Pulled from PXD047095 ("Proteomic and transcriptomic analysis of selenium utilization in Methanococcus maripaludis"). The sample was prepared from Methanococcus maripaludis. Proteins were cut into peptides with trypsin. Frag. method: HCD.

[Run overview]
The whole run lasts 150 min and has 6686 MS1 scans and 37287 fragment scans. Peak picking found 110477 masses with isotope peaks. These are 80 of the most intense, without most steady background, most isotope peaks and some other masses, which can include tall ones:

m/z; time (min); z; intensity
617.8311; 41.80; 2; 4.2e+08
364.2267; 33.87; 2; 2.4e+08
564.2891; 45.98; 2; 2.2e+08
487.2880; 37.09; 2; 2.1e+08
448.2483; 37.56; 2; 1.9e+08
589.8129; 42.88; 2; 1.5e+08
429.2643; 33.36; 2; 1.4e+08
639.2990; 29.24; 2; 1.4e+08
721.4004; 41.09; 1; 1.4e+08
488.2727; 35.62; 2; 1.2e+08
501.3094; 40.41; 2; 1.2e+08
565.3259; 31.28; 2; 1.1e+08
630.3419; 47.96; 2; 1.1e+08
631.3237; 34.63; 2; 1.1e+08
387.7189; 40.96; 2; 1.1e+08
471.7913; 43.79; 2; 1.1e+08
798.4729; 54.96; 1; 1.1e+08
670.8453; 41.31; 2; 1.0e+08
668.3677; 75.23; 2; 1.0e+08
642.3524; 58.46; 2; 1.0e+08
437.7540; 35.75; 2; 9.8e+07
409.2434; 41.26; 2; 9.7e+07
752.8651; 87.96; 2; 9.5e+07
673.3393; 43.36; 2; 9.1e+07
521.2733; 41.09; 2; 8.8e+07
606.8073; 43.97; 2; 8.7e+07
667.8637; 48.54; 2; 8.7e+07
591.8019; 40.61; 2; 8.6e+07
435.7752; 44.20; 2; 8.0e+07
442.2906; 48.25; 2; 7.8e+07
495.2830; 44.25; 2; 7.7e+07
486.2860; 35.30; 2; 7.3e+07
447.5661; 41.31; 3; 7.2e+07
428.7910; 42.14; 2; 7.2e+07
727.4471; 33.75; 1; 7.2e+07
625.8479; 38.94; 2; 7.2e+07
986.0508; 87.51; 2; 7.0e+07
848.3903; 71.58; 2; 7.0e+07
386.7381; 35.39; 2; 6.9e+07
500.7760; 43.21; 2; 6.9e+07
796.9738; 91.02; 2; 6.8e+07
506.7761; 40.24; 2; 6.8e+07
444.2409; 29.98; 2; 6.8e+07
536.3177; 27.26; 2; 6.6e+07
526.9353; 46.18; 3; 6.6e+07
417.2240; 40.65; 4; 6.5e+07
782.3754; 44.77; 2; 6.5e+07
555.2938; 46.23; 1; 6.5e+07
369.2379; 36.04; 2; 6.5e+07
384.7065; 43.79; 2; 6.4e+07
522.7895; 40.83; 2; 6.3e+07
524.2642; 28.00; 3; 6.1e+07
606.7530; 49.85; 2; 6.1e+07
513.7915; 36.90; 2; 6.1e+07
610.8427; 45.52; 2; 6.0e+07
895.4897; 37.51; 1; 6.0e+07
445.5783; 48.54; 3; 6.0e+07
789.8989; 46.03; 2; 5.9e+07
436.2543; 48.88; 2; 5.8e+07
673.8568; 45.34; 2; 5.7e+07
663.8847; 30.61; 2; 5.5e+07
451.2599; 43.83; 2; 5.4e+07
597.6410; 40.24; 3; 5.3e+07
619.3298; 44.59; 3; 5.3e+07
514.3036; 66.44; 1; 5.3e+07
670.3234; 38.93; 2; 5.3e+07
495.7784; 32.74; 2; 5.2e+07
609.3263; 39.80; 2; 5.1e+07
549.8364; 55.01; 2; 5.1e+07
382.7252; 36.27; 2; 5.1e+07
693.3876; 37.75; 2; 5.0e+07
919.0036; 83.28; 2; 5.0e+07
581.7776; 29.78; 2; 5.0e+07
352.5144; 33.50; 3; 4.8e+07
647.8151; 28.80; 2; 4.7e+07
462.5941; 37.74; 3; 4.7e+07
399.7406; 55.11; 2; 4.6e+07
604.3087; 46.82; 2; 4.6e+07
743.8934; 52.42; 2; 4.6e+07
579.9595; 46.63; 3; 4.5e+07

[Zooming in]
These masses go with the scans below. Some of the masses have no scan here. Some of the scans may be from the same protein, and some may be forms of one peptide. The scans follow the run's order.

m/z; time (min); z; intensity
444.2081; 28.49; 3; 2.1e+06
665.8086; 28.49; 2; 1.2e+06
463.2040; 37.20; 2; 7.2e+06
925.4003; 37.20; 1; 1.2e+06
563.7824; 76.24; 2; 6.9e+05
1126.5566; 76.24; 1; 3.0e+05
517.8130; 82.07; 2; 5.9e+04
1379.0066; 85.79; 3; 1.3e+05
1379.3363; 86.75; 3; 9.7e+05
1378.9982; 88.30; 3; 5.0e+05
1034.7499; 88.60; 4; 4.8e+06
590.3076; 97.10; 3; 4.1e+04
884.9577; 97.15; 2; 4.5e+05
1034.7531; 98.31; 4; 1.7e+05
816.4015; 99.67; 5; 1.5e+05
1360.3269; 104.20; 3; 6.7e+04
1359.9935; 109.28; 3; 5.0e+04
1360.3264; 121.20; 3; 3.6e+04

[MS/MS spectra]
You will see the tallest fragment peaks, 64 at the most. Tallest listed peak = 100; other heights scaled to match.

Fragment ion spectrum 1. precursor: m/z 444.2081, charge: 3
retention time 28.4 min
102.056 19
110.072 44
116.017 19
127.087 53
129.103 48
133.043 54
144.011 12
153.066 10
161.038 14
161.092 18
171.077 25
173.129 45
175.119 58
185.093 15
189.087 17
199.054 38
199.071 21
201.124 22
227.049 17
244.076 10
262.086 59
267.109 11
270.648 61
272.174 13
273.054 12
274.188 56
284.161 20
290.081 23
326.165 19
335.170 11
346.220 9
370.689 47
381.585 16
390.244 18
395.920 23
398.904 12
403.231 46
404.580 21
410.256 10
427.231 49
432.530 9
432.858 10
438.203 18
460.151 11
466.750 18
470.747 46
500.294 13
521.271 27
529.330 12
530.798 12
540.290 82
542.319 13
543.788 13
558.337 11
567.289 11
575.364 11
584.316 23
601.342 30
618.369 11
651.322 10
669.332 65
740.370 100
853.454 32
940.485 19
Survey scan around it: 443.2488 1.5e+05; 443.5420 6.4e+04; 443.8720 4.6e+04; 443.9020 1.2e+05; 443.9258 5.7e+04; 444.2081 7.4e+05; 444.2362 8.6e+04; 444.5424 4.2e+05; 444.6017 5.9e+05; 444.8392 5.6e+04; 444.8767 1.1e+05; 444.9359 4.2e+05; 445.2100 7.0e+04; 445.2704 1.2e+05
Leading candidate: C(cam)ETSLAEHEVR
Conf.: very strong
Annotation:
102.056 19 = immonium E
110.072 44 = immonium H
116.017 19 = none
127.087 53 = none
129.103 48 = none
133.043 54 = a1
144.011 12 = none
153.066 10 = none
161.038 14 = none
161.092 18 = int. TS-CO
171.077 25 = int. TS-H2O
173.129 45 = int. SL-CO
175.119 58 = y1
185.093 15 = none
189.087 17 = int. TS
199.054 38 = none
199.071 21 = none
201.124 22 = int. SL
227.049 17 = none
244.076 10 = none
262.086 59 = a2
267.109 11 = int. EH
270.648 61 = y4(2+)
272.174 13 = none
273.054 12 = none
274.188 56 = y2
284.161 20 = none
290.081 23 = b2
326.165 19 = y5-H2O(2+)
335.170 11 = y5(2+)
346.220 9 = none
370.689 47 = y6(2+)
381.585 16 = none
390.244 18 = none
395.920 23 = none
398.904 12 = none
403.231 46 = y3
404.580 21 = none
410.256 10 = none
427.231 49 = y7(2+)
432.530 9 = none
432.858 10 = none
438.203 18 = precursor-H2O(3+)
460.151 11 = b4-H2O
466.750 18 = none
470.747 46 = y8(2+)
500.294 13 = none
521.271 27 = y9(2+)
529.330 12 = none
530.798 12 = none
540.290 82 = y4
542.319 13 = none
543.788 13 = none
558.337 11 = none
567.289 11 = none
575.364 11 = none
584.316 23 = none
601.342 30 = none
618.369 11 = none
651.322 10 = y5-H2O
669.332 65 = y5
740.370 100 = y6
853.454 32 = y7
940.485 19 = y8

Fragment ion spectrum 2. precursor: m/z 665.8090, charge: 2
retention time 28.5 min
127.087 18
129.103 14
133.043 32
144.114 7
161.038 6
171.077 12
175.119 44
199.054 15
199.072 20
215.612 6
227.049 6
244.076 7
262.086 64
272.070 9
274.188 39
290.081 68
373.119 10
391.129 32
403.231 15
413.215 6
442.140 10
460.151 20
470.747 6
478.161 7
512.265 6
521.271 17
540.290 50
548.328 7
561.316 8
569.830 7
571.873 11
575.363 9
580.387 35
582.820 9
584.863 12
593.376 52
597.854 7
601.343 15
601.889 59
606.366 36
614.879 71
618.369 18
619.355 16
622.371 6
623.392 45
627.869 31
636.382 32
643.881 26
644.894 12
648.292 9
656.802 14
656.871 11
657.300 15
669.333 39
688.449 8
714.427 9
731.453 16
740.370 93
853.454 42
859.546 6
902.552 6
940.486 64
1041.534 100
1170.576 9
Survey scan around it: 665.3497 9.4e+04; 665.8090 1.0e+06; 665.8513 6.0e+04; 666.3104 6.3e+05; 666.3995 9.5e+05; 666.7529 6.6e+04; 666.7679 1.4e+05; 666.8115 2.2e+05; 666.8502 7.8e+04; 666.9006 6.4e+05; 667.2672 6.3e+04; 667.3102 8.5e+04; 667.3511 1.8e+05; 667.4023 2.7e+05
The same neutral mass as scan 1, in a different charge state and at about the same time. Recurring here: that scan's y3, y4, y5, y6, y7, y8, y8(2+) and y9(2+).
Leading candidate: C(cam)ETSLAEHEVR
Conf.: very strong
Annotation:
127.087 18 = none
129.103 14 = none
133.043 32 = a1
144.114 7 = none
161.038 6 = none
171.077 12 = none
175.119 44 = y1
199.054 15 = none
199.072 20 = none
215.612 6 = none
227.049 6 = none
244.076 7 = none
262.086 64 = a2
272.070 9 = b2-H2O
274.188 39 = y2
290.081 68 = b2
373.119 10 = b3-H2O
391.129 32 = b3
403.231 15 = y3
413.215 6 = none
442.140 10 = none
460.151 20 = b4-H2O
470.747 6 = y8(2+)
478.161 7 = b4
512.265 6 = y9-H2O(2+)
521.271 17 = y9(2+)
540.290 50 = y4
548.328 7 = none
561.316 8 = none
569.830 7 = none
571.873 11 = none
575.363 9 = none
580.387 35 = none
582.820 9 = none
584.863 12 = none
593.376 52 = none
597.854 7 = none
601.343 15 = none
601.889 59 = none
606.366 36 = none
614.879 71 = none
618.369 18 = none
619.355 16 = none
622.371 6 = none
623.392 45 = none
627.869 31 = none
636.382 32 = none
643.881 26 = none
644.894 12 = none
648.292 9 = none
656.802 14 = precursor-H2O(2+)
656.871 11 = none
657.300 15 = precursor-NH3(2+)
669.333 39 = y5
688.449 8 = none
714.427 9 = none
731.453 16 = none
740.370 93 = y6
853.454 42 = y7
859.546 6 = none
902.552 6 = none
940.486 64 = y8
1041.534 100 = y9
1170.576 9 = y10

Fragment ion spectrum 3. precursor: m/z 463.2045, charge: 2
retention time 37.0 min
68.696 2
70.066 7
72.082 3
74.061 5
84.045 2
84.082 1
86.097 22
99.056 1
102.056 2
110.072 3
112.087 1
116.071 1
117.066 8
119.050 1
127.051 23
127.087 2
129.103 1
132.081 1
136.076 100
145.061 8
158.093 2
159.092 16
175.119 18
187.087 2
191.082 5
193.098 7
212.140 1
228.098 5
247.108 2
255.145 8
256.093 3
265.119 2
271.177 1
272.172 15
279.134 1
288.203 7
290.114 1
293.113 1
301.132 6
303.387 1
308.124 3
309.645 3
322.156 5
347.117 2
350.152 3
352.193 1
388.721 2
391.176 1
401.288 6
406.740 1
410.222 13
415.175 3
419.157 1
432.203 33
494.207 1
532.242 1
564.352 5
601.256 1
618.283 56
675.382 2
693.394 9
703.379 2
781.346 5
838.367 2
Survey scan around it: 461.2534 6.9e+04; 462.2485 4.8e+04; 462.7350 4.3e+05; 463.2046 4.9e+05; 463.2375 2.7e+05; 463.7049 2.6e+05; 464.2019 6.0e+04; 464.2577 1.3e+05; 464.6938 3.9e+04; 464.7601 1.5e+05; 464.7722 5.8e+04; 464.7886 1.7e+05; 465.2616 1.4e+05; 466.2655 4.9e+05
Leading candidate: SGYWC(cam)PR
Conf.: very strong
Annotation:
68.696 2 = none
70.066 7 = immonium P
72.082 3 = none
74.061 5 = none
84.045 2 = none
84.082 1 = none
86.097 22 = none
99.056 1 = none
102.056 2 = none
110.072 3 = none
112.087 1 = immonium R-NH3
116.071 1 = none
117.066 8 = a2
119.050 1 = none
127.051 23 = b2-H2O
127.087 2 = none
129.103 1 = none
132.081 1 = none
136.076 100 = immonium Y
145.061 8 = b2
158.093 2 = y1-NH3
159.092 16 = immonium W
175.119 18 = y1
187.087 2 = none
191.082 5 = none
193.098 7 = none
212.140 1 = none
228.098 5 = none
247.108 2 = none
255.145 8 = y2-NH3
256.093 3 = none
265.119 2 = none
271.177 1 = none
272.172 15 = y2
279.134 1 = none
288.203 7 = none
290.114 1 = b3-H2O
293.113 1 = none
301.132 6 = y4-NH3(2+)
303.387 1 = none
308.124 3 = b3
309.645 3 = y4(2+)
322.156 5 = int. YW-CO
347.117 2 = int. WC(cam)
350.152 3 = int. YW
352.193 1 = none
388.721 2 = none
391.176 1 = y5(2+)
401.288 6 = none
406.740 1 = none
410.222 13 = none
415.175 3 = y3-NH3
419.157 1 = none
432.203 33 = y3
494.207 1 = b4
532.242 1 = none
564.352 5 = none
601.256 1 = y4-NH3
618.283 56 = y4
675.382 2 = none
693.394 9 = none
703.379 2 = none
781.346 5 = y5
838.367 2 = y6

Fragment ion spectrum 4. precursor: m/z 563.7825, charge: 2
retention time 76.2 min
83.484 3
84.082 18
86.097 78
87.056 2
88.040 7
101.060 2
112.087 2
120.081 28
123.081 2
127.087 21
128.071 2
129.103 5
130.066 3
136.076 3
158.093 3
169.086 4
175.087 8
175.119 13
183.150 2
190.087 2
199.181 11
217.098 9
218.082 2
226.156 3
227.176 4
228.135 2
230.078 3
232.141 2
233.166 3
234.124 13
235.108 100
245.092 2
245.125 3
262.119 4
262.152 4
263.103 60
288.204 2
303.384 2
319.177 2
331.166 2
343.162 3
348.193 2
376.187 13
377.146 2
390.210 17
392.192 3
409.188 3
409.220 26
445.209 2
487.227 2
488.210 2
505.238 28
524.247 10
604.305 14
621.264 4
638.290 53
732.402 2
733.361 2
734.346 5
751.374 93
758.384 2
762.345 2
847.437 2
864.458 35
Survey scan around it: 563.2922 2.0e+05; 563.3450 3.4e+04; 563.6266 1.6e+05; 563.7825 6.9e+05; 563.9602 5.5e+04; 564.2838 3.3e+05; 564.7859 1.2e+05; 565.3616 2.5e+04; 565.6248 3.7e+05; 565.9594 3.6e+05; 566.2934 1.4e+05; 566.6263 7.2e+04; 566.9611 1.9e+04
Leading candidate: DFILNDFSR
Conf.: very strong
Annotation:
83.484 3 = none
84.082 18 = none
86.097 78 = immonium L/I
87.056 2 = immonium N
88.040 7 = a1
101.060 2 = none
112.087 2 = immonium R-NH3
120.081 28 = immonium F
123.081 2 = none
127.087 21 = none
128.071 2 = none
129.103 5 = none
130.066 3 = none
136.076 3 = none
158.093 3 = y1-NH3
169.086 4 = none
175.087 8 = none
175.119 13 = y1
183.150 2 = none
190.087 2 = none
199.181 11 = int. IL-CO
217.098 9 = none
218.082 2 = none
226.156 3 = none
227.176 4 = int. IL
228.135 2 = int. LN
230.078 3 = int. ND
232.141 2 = none
233.166 3 = none
234.124 13 = none
235.108 100 = a2
245.092 2 = b2-H2O
245.125 3 = y2-NH3
262.119 4 = none
262.152 4 = y2
263.103 60 = b2
288.204 2 = none
303.384 2 = none
319.177 2 = none
331.166 2 = none
343.162 3 = int. LND
348.193 2 = a3
376.187 13 = b3
377.146 2 = int. NDF
390.210 17 = none
392.192 3 = y3-NH3
409.188 3 = none
409.220 26 = y3
445.209 2 = none
487.227 2 = none
488.210 2 = none
505.238 28 = none
524.247 10 = y4
604.305 14 = none
621.264 4 = y5-NH3
638.290 53 = y5
732.402 2 = none
733.361 2 = y6-H2O
734.346 5 = y6-NH3
751.374 93 = y6
758.384 2 = none
762.345 2 = none
847.437 2 = y7-NH3
864.458 35 = y7

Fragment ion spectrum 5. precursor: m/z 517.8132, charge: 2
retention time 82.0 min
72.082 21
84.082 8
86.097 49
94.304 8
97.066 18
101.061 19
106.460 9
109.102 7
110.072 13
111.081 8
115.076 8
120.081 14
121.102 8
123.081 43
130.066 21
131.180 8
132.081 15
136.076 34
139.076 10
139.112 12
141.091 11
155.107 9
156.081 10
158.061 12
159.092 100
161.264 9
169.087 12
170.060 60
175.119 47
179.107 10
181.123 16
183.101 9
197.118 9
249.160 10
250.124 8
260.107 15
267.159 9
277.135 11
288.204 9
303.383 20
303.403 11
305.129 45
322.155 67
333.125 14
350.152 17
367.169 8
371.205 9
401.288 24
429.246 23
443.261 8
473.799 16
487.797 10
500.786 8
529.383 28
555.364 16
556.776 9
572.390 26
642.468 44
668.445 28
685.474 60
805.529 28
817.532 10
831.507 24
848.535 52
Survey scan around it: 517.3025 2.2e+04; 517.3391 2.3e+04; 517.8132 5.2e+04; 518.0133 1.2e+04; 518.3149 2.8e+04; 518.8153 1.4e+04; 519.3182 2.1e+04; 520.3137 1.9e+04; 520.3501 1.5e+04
Leading candidate: WYIK(carb)LIR
Conf.: strong
Annotation:
72.082 21 = none
84.082 8 = none
86.097 49 = immonium L/I
94.304 8 = none
97.066 18 = none
101.061 19 = none
106.460 9 = none
109.102 7 = none
110.072 13 = none
111.081 8 = none
115.076 8 = none
120.081 14 = none
121.102 8 = none
123.081 43 = none
130.066 21 = none
131.180 8 = none
132.081 15 = none
136.076 34 = immonium Y
139.076 10 = none
139.112 12 = none
141.091 11 = none
155.107 9 = none
156.081 10 = none
158.061 12 = none
159.092 100 = immonium W
161.264 9 = none
169.087 12 = none
170.060 60 = none
175.119 47 = y1
179.107 10 = none
181.123 16 = none
183.101 9 = none
197.118 9 = none
249.160 10 = none
250.124 8 = none
260.107 15 = none
267.159 9 = none
277.135 11 = none
288.204 9 = y2
303.383 20 = none
303.403 11 = none
305.129 45 = none
322.155 67 = a2
333.125 14 = none
350.152 17 = b2
367.169 8 = none
371.205 9 = none
401.288 24 = y3
429.246 23 = none
443.261 8 = none
473.799 16 = none
487.797 10 = none
500.786 8 = none
529.383 28 = none
555.364 16 = y4-NH3
556.776 9 = none
572.390 26 = y4
642.468 44 = none
668.445 28 = y5-NH3
685.474 60 = y5
805.529 28 = none
817.532 10 = none
831.507 24 = y6-NH3
848.535 52 = y6

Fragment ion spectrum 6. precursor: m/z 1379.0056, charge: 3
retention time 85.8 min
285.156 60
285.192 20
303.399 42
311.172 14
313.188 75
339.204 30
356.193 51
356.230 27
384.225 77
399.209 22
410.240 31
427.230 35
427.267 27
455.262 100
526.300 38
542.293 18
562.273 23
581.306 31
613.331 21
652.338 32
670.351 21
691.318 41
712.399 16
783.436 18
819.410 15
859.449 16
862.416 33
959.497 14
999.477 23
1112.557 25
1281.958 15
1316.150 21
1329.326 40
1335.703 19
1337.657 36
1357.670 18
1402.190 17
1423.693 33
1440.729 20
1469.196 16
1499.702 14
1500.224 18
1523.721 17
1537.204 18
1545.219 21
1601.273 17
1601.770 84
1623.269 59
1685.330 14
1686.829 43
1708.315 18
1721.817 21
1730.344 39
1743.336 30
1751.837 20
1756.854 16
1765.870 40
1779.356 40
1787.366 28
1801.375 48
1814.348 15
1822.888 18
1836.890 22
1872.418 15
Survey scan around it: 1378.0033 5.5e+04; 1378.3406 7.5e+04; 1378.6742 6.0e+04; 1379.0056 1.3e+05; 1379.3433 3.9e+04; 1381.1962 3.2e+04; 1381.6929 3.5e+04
Leading candidate: unknown

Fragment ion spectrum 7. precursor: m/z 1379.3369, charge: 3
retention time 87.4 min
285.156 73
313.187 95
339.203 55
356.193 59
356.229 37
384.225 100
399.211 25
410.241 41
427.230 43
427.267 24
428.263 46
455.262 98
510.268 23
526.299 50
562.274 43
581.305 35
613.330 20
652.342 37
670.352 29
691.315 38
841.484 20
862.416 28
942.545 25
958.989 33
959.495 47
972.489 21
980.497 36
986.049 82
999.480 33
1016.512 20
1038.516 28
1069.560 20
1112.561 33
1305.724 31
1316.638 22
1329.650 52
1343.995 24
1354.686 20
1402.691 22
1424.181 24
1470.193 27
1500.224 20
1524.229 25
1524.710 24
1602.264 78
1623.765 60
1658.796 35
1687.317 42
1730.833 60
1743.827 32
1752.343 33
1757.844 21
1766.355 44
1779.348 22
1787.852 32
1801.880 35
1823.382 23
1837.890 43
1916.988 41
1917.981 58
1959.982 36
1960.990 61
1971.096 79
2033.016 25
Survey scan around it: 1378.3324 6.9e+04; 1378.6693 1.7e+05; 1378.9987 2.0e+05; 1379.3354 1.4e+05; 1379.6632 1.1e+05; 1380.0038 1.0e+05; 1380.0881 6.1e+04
Leading candidate: not identified

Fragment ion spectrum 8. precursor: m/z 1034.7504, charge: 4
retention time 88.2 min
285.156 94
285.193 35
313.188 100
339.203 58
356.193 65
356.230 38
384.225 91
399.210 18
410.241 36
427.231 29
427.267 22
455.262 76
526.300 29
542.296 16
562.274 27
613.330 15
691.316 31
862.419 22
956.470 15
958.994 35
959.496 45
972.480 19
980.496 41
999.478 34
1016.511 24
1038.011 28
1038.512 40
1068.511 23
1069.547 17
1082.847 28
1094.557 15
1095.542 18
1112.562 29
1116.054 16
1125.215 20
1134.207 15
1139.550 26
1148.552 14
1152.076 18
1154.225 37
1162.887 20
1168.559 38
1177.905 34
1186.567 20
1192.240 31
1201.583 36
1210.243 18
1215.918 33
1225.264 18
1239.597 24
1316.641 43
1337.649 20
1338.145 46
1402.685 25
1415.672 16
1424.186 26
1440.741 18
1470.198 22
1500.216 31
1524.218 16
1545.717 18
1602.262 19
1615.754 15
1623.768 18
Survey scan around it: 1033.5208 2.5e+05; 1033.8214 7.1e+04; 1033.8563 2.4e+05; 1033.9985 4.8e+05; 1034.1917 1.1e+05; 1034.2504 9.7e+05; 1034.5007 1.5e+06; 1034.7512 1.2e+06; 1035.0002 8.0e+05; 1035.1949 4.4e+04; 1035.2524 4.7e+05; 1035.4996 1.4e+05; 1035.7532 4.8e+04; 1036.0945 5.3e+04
Leading candidate: unidentified

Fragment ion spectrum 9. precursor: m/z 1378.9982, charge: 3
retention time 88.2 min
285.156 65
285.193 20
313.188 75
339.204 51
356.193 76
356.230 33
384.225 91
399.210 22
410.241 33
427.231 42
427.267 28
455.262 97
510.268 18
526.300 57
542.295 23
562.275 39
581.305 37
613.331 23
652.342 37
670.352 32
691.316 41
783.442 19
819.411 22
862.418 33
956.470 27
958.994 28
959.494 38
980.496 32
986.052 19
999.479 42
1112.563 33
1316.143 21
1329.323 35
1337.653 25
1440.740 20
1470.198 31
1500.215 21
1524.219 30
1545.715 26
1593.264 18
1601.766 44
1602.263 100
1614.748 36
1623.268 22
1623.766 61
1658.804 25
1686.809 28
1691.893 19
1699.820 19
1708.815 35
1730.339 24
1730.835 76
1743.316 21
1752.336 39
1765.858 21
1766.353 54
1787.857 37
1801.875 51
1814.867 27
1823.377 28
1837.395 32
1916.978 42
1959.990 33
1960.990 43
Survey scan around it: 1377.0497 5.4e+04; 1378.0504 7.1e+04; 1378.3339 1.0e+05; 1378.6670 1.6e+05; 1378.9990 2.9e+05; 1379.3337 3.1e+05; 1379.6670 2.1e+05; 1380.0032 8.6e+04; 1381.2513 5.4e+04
Leading candidate: no confident match

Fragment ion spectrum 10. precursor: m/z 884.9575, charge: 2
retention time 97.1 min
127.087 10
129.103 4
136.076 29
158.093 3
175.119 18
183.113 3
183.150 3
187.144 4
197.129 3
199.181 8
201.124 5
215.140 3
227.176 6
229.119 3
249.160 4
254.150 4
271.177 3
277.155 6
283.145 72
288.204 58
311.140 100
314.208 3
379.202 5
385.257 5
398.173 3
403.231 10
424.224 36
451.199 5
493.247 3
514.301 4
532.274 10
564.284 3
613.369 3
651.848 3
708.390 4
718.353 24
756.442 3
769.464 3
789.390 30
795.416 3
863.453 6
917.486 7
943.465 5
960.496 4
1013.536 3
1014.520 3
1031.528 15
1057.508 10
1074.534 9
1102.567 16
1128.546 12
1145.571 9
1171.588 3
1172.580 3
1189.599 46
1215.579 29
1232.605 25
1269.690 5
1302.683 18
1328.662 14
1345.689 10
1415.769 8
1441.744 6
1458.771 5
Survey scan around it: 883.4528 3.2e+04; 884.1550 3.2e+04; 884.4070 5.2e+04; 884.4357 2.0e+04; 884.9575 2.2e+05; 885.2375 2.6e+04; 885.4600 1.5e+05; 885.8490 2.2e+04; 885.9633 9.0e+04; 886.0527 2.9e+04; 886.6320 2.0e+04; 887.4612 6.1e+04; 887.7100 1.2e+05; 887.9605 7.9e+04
Leading candidate: FYLLSANK(carb)AWEDLR
Conf.: strong
Annotation:
127.087 10 = none
129.103 4 = none
136.076 29 = immonium Y
158.093 3 = y1-NH3
175.119 18 = y1
183.113 3 = int. LS-H2O
183.150 3 = none
187.144 4 = none
197.129 3 = none
199.181 8 = int. LL-CO
201.124 5 = int. LS
215.140 3 = none
227.176 6 = int. LL
229.119 3 = int. DL
249.160 4 = int. YL-CO
254.150 4 = none
271.177 3 = y2-NH3
277.155 6 = int. YL
283.145 72 = a2
288.204 58 = y2
311.140 100 = b2
314.208 3 = int. LLS
379.202 5 = none
385.257 5 = none
398.173 3 = none
403.231 10 = y3
424.224 36 = b3
451.199 5 = none
493.247 3 = none
514.301 4 = none
532.274 10 = y4
564.284 3 = y9-H2O(2+)
613.369 3 = none
651.848 3 = none
708.390 4 = none
718.353 24 = y5
756.442 3 = none
769.464 3 = none
789.390 30 = y6
795.416 3 = none
863.453 6 = none
917.486 7 = none
943.465 5 = y7-NH3
960.496 4 = y7
1013.536 3 = none
1014.520 3 = none
1031.528 15 = none
1057.508 10 = y8-NH3
1074.534 9 = y8
1102.567 16 = none
1128.546 12 = y9-NH3
1145.571 9 = y9
1171.588 3 = none
1172.580 3 = none
1189.599 46 = none
1215.579 29 = y10-NH3
1232.605 25 = y10
1269.690 5 = none
1302.683 18 = none
1328.662 14 = y11-NH3
1345.689 10 = y11
1415.769 8 = none
1441.744 6 = y12-NH3
1458.771 5 = y12

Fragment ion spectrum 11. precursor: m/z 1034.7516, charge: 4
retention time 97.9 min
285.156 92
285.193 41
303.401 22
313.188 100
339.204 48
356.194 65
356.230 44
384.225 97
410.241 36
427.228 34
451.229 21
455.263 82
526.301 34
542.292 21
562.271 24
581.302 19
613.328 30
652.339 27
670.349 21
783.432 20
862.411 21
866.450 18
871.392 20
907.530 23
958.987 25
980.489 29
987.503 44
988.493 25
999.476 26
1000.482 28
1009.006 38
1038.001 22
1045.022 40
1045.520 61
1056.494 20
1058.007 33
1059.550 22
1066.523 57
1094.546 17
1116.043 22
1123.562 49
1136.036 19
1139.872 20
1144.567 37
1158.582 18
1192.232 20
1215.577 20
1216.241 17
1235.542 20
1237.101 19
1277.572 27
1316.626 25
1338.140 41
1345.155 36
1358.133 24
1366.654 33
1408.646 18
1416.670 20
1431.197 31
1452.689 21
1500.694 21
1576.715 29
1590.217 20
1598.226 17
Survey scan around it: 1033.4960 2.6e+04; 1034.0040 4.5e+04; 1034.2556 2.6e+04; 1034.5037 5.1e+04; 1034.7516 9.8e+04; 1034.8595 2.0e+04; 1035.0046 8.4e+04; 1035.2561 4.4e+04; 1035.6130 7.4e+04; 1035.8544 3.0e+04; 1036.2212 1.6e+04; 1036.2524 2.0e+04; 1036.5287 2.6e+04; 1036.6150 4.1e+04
Leading candidate: AAVAAAASGISVC(cam)M(ox)ATGNSNAGVNGWYLSQLLHK(cm)EYHSR
Conf.: very weak
Annotation:
285.156 92 = int. AAAA
285.193 41 = a4
303.401 22 = none
313.188 100 = b4
339.204 48 = none
356.194 65 = none
356.230 44 = a5
384.225 97 = b5
410.241 36 = none
427.228 34 = none
451.229 21 = none
455.263 82 = b6
526.301 34 = b7
542.292 21 = none
562.271 24 = y4
581.302 19 = none
613.328 30 = b8
652.339 27 = b9-H2O
670.349 21 = b9
783.432 20 = b10
862.411 21 = none
866.450 18 = y13(2+)
871.392 20 = none
907.530 23 = none
958.987 25 = none
980.489 29 = none
987.503 44 = none
988.493 25 = none
999.476 26 = none
1000.482 28 = none
1009.006 38 = none
1038.001 22 = none
1045.022 40 = y16(2+)
1045.520 61 = y16(2+)+i
1056.494 20 = y27(3+)
1058.007 33 = none
1059.550 22 = none
1066.523 57 = none
1094.546 17 = y17(2+)
1116.043 22 = none
1123.562 49 = none
1136.036 19 = none
1139.872 20 = none
1144.567 37 = none
1158.582 18 = y19(2+)
1192.232 20 = b35(3+)
1215.577 20 = y20(2+)
1216.241 17 = none
1235.542 20 = none
1237.101 19 = none
1277.572 27 = none
1316.626 25 = none
1338.140 41 = none
1345.155 36 = none
1358.133 24 = none
1366.654 33 = none
1408.646 18 = none
1416.670 20 = none
1431.197 31 = none
1452.689 21 = none
1500.694 21 = none
1576.715 29 = none
1590.217 20 = none
1598.226 17 = none

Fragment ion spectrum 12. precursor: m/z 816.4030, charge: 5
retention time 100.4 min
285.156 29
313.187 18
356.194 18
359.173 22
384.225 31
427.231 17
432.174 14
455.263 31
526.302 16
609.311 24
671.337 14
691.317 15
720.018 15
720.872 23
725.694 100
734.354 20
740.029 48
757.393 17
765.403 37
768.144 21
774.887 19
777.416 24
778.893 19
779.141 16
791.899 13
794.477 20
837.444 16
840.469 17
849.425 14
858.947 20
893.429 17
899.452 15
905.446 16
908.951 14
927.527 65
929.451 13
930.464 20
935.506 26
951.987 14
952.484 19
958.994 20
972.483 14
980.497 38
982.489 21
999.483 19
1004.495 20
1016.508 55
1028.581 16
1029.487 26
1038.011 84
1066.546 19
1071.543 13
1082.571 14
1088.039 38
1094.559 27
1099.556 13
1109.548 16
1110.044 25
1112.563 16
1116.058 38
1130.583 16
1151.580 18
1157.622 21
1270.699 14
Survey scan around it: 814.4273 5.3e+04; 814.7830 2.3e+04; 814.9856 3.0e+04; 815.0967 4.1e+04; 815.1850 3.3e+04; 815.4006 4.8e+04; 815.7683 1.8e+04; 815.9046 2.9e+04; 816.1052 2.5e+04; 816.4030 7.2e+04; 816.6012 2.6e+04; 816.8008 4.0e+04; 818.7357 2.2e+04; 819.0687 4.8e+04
Leading candidate: AAVAAAASGISVC(cam)M(ox)ATGNSNAGVNGWYLSQLLHKEYHSR
Conf.: weak
Annotation:
285.156 29 = none
313.187 18 = b4
356.194 18 = none
359.173 22 = none
384.225 31 = b5
427.231 17 = none
432.174 14 = none
455.263 31 = b6
526.302 16 = b7
609.311 24 = none
671.337 14 = none
691.317 15 = y5
720.018 15 = none
720.872 23 = none
725.694 100 = none
734.354 20 = none
740.029 48 = none
757.393 17 = none
765.403 37 = none
768.144 21 = none
774.887 19 = none
777.416 24 = none
778.893 19 = none
779.141 16 = none
791.899 13 = none
794.477 20 = none
837.444 16 = y13(2+)
840.469 17 = none
849.425 14 = none
858.947 20 = none
893.429 17 = none
899.452 15 = none
905.446 16 = none
908.951 14 = none
927.527 65 = none
929.451 13 = none
930.464 20 = none
935.506 26 = none
951.987 14 = none
952.484 19 = none
958.994 20 = y15(2+)
972.483 14 = none
980.497 38 = none
982.489 21 = none
999.483 19 = none
1004.495 20 = none
1016.508 55 = none
1028.581 16 = none
1029.487 26 = none
1038.011 84 = none
1066.546 19 = none
1071.543 13 = none
1082.571 14 = none
1088.039 38 = none
1094.559 27 = none
1099.556 13 = none
1109.548 16 = none
1110.044 25 = none
1112.563 16 = none
1116.058 38 = none
1130.583 16 = none
1151.580 18 = none
1157.622 21 = none
1270.699 14 = none

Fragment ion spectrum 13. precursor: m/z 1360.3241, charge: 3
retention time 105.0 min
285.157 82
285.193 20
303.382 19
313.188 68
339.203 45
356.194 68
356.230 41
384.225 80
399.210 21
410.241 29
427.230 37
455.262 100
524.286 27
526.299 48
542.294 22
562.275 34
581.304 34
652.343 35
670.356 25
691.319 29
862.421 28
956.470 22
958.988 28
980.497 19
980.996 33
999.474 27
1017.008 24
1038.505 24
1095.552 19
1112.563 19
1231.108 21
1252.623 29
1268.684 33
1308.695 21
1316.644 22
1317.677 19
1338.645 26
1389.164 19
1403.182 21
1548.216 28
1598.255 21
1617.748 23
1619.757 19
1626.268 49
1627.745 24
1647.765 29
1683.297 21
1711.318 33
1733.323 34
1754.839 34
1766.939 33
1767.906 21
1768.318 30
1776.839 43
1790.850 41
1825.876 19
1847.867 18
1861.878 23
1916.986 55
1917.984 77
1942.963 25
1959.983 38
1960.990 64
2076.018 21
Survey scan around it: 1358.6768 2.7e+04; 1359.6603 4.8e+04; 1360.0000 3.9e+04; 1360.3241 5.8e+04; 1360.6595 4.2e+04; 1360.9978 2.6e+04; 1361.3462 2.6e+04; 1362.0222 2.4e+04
Leading candidate: AAVAAAASGISVC(cam)M(ox)ATGNSNAGVNGWYLSQLLHKEYHSR isolated at M+1
Conf.: weak
Could also be: AAVAAAASGISVC(cam)M(ox)ATGNSNAGVN(deam)GWYLSQLLHKEYHSR [very weak]
The 1 Da shift has two readings: isotope or deamidation.
Annotation (first sequence):
285.157 82 = int. AAAA
285.193 20 = a4
303.382 19 = none
313.188 68 = b4
339.203 45 = none
356.194 68 = none
356.230 41 = a5
384.225 80 = b5
399.210 21 = y3
410.241 29 = none
427.230 37 = none
455.262 100 = b6
524.286 27 = none
526.299 48 = b7
542.294 22 = none
562.275 34 = y4
581.304 34 = none
652.343 35 = b9-H2O
670.356 25 = b9
691.319 29 = y5
862.421 28 = none
956.470 22 = y7
958.988 28 = y15(2+)
980.497 19 = none
980.996 33 = none
999.474 27 = none
1017.008 24 = none
1038.505 24 = none
1095.552 19 = none
1112.563 19 = none
1231.108 21 = none
1252.623 29 = none
1268.684 33 = none
1308.695 21 = none
1316.644 22 = none
1317.677 19 = none
1338.645 26 = none
1389.164 19 = none
1403.182 21 = none
1548.216 28 = none
1598.255 21 = none
1617.748 23 = none
1619.757 19 = b18
1626.268 49 = none
1627.745 24 = none
1647.765 29 = none
1683.297 21 = none
1711.318 33 = none
1733.323 34 = y31(2+)
1754.839 34 = none
1766.939 33 = none
1767.906 21 = none
1768.318 30 = y32-NH3(2+)
1776.839 43 = y32(2+)
1790.850 41 = none
1825.876 19 = none
1847.867 18 = y34(2+)
1861.878 23 = none
1916.986 55 = y15
1917.984 77 = y15+i
1942.963 25 = none
1959.983 38 = none
1960.990 64 = none
2076.018 21 = none

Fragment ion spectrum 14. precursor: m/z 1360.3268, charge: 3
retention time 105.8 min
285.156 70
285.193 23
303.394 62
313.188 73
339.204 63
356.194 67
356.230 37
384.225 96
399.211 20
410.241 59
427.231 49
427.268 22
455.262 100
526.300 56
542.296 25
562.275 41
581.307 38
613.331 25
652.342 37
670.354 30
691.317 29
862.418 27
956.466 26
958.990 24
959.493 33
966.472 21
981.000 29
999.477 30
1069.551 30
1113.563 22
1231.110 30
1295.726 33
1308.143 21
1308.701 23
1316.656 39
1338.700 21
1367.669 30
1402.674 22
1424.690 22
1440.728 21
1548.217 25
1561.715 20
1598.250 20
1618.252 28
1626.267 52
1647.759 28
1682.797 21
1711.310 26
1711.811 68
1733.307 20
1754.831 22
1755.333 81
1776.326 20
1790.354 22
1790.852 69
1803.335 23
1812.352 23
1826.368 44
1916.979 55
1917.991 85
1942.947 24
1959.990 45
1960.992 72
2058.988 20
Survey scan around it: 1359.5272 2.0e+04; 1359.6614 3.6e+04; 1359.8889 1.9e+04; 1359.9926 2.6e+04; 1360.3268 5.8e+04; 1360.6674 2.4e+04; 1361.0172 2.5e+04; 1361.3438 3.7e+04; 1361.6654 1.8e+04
Leading candidate: AAVAAAASGISVC(cam)M(ox)ATGNSNAGVN(deam)GWYLSQLLHKEYHSR
Conf.: moderate
Could also be: AAVAAAASGISVC(cam)M(ox)ATGNSNAGVNGWYLSQLLHKEYHSR isolated at M+1 [very weak]
Annotation (first sequence):
285.156 70 = int. AAAA
285.193 23 = a4
303.394 62 = none
313.188 73 = b4
339.204 63 = none
356.194 67 = none
356.230 37 = a5
384.225 96 = b5
399.211 20 = y3
410.241 59 = none
427.231 49 = none
427.268 22 = a6
455.262 100 = b6
526.300 56 = b7
542.296 25 = none
562.275 41 = y4
581.307 38 = none
613.331 25 = b8
652.342 37 = b9-H2O
670.354 30 = b9
691.317 29 = y5
862.418 27 = none
956.466 26 = y7
958.990 24 = y15(2+)
959.493 33 = y15(2+)+i
966.472 21 = none
981.000 29 = none
999.477 30 = none
1069.551 30 = y8
1113.563 22 = none
1231.110 30 = none
1295.726 33 = none
1308.143 21 = none
1308.701 23 = none
1316.656 39 = none
1338.700 21 = none
1367.669 30 = none
1402.674 22 = none
1424.690 22 = none
1440.728 21 = none
1548.217 25 = none
1561.715 20 = none
1598.250 20 = none
1618.252 28 = none
1626.267 52 = none
1647.759 28 = none
1682.797 21 = none
1711.310 26 = none
1711.811 68 = none
1733.307 20 = none
1754.831 22 = none
1755.333 81 = none
1776.326 20 = none
1790.354 22 = none
1790.852 69 = none
1803.335 23 = none
1812.352 23 = none
1826.368 44 = none
1916.979 55 = y15
1917.991 85 = y15+i
1942.947 24 = none
1959.990 45 = none
1960.992 72 = none
2058.988 20 = none

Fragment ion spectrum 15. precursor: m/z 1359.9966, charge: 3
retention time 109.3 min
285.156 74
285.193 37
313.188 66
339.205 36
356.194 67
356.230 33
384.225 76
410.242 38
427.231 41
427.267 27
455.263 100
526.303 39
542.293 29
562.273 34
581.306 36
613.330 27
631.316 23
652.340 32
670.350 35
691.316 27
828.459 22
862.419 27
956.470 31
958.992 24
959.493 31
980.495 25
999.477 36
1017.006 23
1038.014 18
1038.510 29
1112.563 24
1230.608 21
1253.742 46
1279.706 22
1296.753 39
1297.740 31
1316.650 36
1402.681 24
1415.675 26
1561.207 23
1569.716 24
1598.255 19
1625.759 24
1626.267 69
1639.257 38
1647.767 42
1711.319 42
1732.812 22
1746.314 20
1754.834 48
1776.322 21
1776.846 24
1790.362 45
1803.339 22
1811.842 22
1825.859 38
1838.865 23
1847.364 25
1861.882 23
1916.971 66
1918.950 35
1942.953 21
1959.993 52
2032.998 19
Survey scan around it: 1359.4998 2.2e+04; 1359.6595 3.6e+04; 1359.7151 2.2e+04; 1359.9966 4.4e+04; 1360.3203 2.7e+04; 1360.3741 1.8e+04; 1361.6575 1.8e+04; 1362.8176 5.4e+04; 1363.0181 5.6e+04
Leading candidate: AAVAAAASGISVC(cam)M(ox)ATGNSNAGVNGWYLSQLLHKEYHSR
Conf.: strong
Annotation:
285.156 74 = int. AAAA
285.193 37 = a4
313.188 66 = b4
339.205 36 = none
356.194 67 = none
356.230 33 = a5
384.225 76 = b5
410.242 38 = none
427.231 41 = none
427.267 27 = a6
455.263 100 = b6
526.303 39 = b7
542.293 29 = none
562.273 34 = y4
581.306 36 = none
613.330 27 = b8
631.316 23 = none
652.340 32 = b9-H2O
670.350 35 = b9
691.316 27 = y5
828.459 22 = none
862.419 27 = none
956.470 31 = y7
958.992 24 = y15(2+)
959.493 31 = y15(2+)+i
980.495 25 = none
999.477 36 = none
1017.006 23 = none
1038.014 18 = none
1038.510 29 = none
1112.563 24 = none
1230.608 21 = none
1253.742 46 = none
1279.706 22 = none
1296.753 39 = none
1297.740 31 = none
1316.650 36 = none
1402.681 24 = none
1415.675 26 = none
1561.207 23 = none
1569.716 24 = none
1598.255 19 = none
1625.759 24 = none
1626.267 69 = none
1639.257 38 = y29-H2O(2+)
1647.767 42 = none
1711.319 42 = none
1732.812 22 = none
1746.314 20 = none
1754.834 48 = none
1776.322 21 = none
1776.846 24 = y32(2+)
1790.362 45 = none
1803.339 22 = y33-H2O(2+)
1811.842 22 = none
1825.859 38 = none
1838.865 23 = y34-H2O(2+)
1847.364 25 = none
1861.882 23 = none
1916.971 66 = y15
1918.950 35 = none
1942.953 21 = none
1959.993 52 = none
2032.998 19 = none

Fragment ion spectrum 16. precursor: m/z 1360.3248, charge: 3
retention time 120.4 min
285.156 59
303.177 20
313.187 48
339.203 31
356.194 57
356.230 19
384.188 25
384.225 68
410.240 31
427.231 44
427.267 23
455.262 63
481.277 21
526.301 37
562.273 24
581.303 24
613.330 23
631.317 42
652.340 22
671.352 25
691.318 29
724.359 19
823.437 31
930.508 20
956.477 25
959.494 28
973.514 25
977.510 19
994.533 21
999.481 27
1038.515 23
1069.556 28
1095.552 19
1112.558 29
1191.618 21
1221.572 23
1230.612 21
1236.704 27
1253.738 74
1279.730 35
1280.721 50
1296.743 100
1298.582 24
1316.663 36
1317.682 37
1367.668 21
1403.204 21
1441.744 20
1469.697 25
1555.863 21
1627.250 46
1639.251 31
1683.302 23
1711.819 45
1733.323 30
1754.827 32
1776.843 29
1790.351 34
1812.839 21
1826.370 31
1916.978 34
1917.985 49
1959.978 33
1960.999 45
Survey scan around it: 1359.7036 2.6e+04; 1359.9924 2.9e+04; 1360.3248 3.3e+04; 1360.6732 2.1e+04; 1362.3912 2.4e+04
Compared with scan 15, the neutral mass is about 0.98 Da heavier. The peaks in common include that scan's b5, b6, b7, b8, y4, y5, y7 and y15.
Leading candidate: AAVAAAASGISVC(cam)M(ox)ATGNSNAGVN(deam)GWYLSQLLHKEYHSR
Conf.: moderate
Could also be: AAVAAAASGISVC(cam)M(ox)ATGNSNAGVNGWYLSQ(deam)LLHKEYHSR [very weak]; AAVAAAASGISVC(cam)M(ox)ATGNSN(deam)AGVNGWYLSQLLHKEYHSR [very weak]; AAVAAAASGISVC(cam)M(ox)ATGNSNAGVNGWYLSQLLHKEYHSR isolated at M+1 [very weak]
Annotation (first sequence):
285.156 59 = int. AAAA
303.177 20 = none
313.187 48 = b4
339.203 31 = none
356.194 57 = none
356.230 19 = a5
384.188 25 = none
384.225 68 = b5
410.240 31 = none
427.231 44 = none
427.267 23 = a6
455.262 63 = b6
481.277 21 = none
526.301 37 = b7
562.273 24 = y4
581.303 24 = none
613.330 23 = b8
631.317 42 = none
652.340 22 = b9-H2O
671.352 25 = none
691.318 29 = y5
724.359 19 = none
823.437 31 = none
930.508 20 = none
956.477 25 = y7
959.494 28 = none
973.514 25 = none
977.510 19 = none
994.533 21 = none
999.481 27 = none
1038.515 23 = none
1069.556 28 = y8
1095.552 19 = none
1112.558 29 = none
1191.618 21 = none
1221.572 23 = none
1230.612 21 = y21(2+)
1236.704 27 = none
1253.738 74 = none
1279.730 35 = none
1280.721 50 = none
1296.743 100 = none
1298.582 24 = none
1316.663 36 = none
1317.682 37 = none
1367.668 21 = none
1403.204 21 = none
1441.744 20 = none
1469.697 25 = none
1555.863 21 = none
1627.250 46 = none
1639.251 31 = none
1683.302 23 = none
1711.819 45 = none
1733.323 30 = none
1754.827 32 = none
1776.843 29 = none
1790.351 34 = none
1812.839 21 = y33(2+)
1826.370 31 = none
1916.978 34 = y15
1917.985 49 = y15+i
1959.978 33 = none
1960.999 45 = none

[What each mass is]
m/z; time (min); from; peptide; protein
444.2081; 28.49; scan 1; C(cam)ETSLAEHEVR; ileS
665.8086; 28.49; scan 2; C(cam)ETSLAEHEVR; ileS
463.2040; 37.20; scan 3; SGYWC(cam)PR; ileS
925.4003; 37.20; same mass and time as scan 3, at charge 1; SGYWC(cam)PR; ileS
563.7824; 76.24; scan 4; DFILNDFSR; ileS
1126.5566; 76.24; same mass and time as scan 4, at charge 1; DFILNDFSR; ileS
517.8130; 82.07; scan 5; WYIK(carb)LIR; ileS
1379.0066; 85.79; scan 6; not assigned; -
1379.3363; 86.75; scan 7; not assigned; -
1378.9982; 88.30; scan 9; not assigned; -
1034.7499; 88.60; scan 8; not assigned; -
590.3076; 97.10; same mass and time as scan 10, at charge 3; FYLLSANK(carb)AWEDLR; ileS
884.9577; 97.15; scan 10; FYLLSANK(carb)AWEDLR; ileS
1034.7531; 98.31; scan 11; AAVAAAASGISVC(cam)M(ox)ATGNSNAGVNGWYLSQLLHK(cm)EYHSR (only a guess); a variant or close relative of mcrA, if the peptide is right
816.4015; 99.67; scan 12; AAVAAAASGISVC(cam)M(ox)ATGNSNAGVNGWYLSQLLHKEYHSR (uncertain); a variant or close relative of mcrA, if the peptide is right
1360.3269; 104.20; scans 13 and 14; AAVAAAASGISVC(cam)M(ox)ATGNSNAGVN(deam)GWYLSQLLHKEYHSR (modification uncertain); a variant or close relative of mcrA
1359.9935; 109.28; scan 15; AAVAAAASGISVC(cam)M(ox)ATGNSNAGVNGWYLSQLLHKEYHSR; a variant or close relative of mcrA
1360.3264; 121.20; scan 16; AAVAAAASGISVC(cam)M(ox)ATGNSNAGVN(deam)GWYLSQLLHKEYHSR (modification uncertain); a variant or close relative of mcrA

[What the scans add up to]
- Scans 1, 2, 3, 4, 5 and 10: 5 peptides of Isoleucine--tRNA ligase (ileS, Q6LX78). These scans cover residues 177-194, 623-636 and 714-729 of its 1034 residues.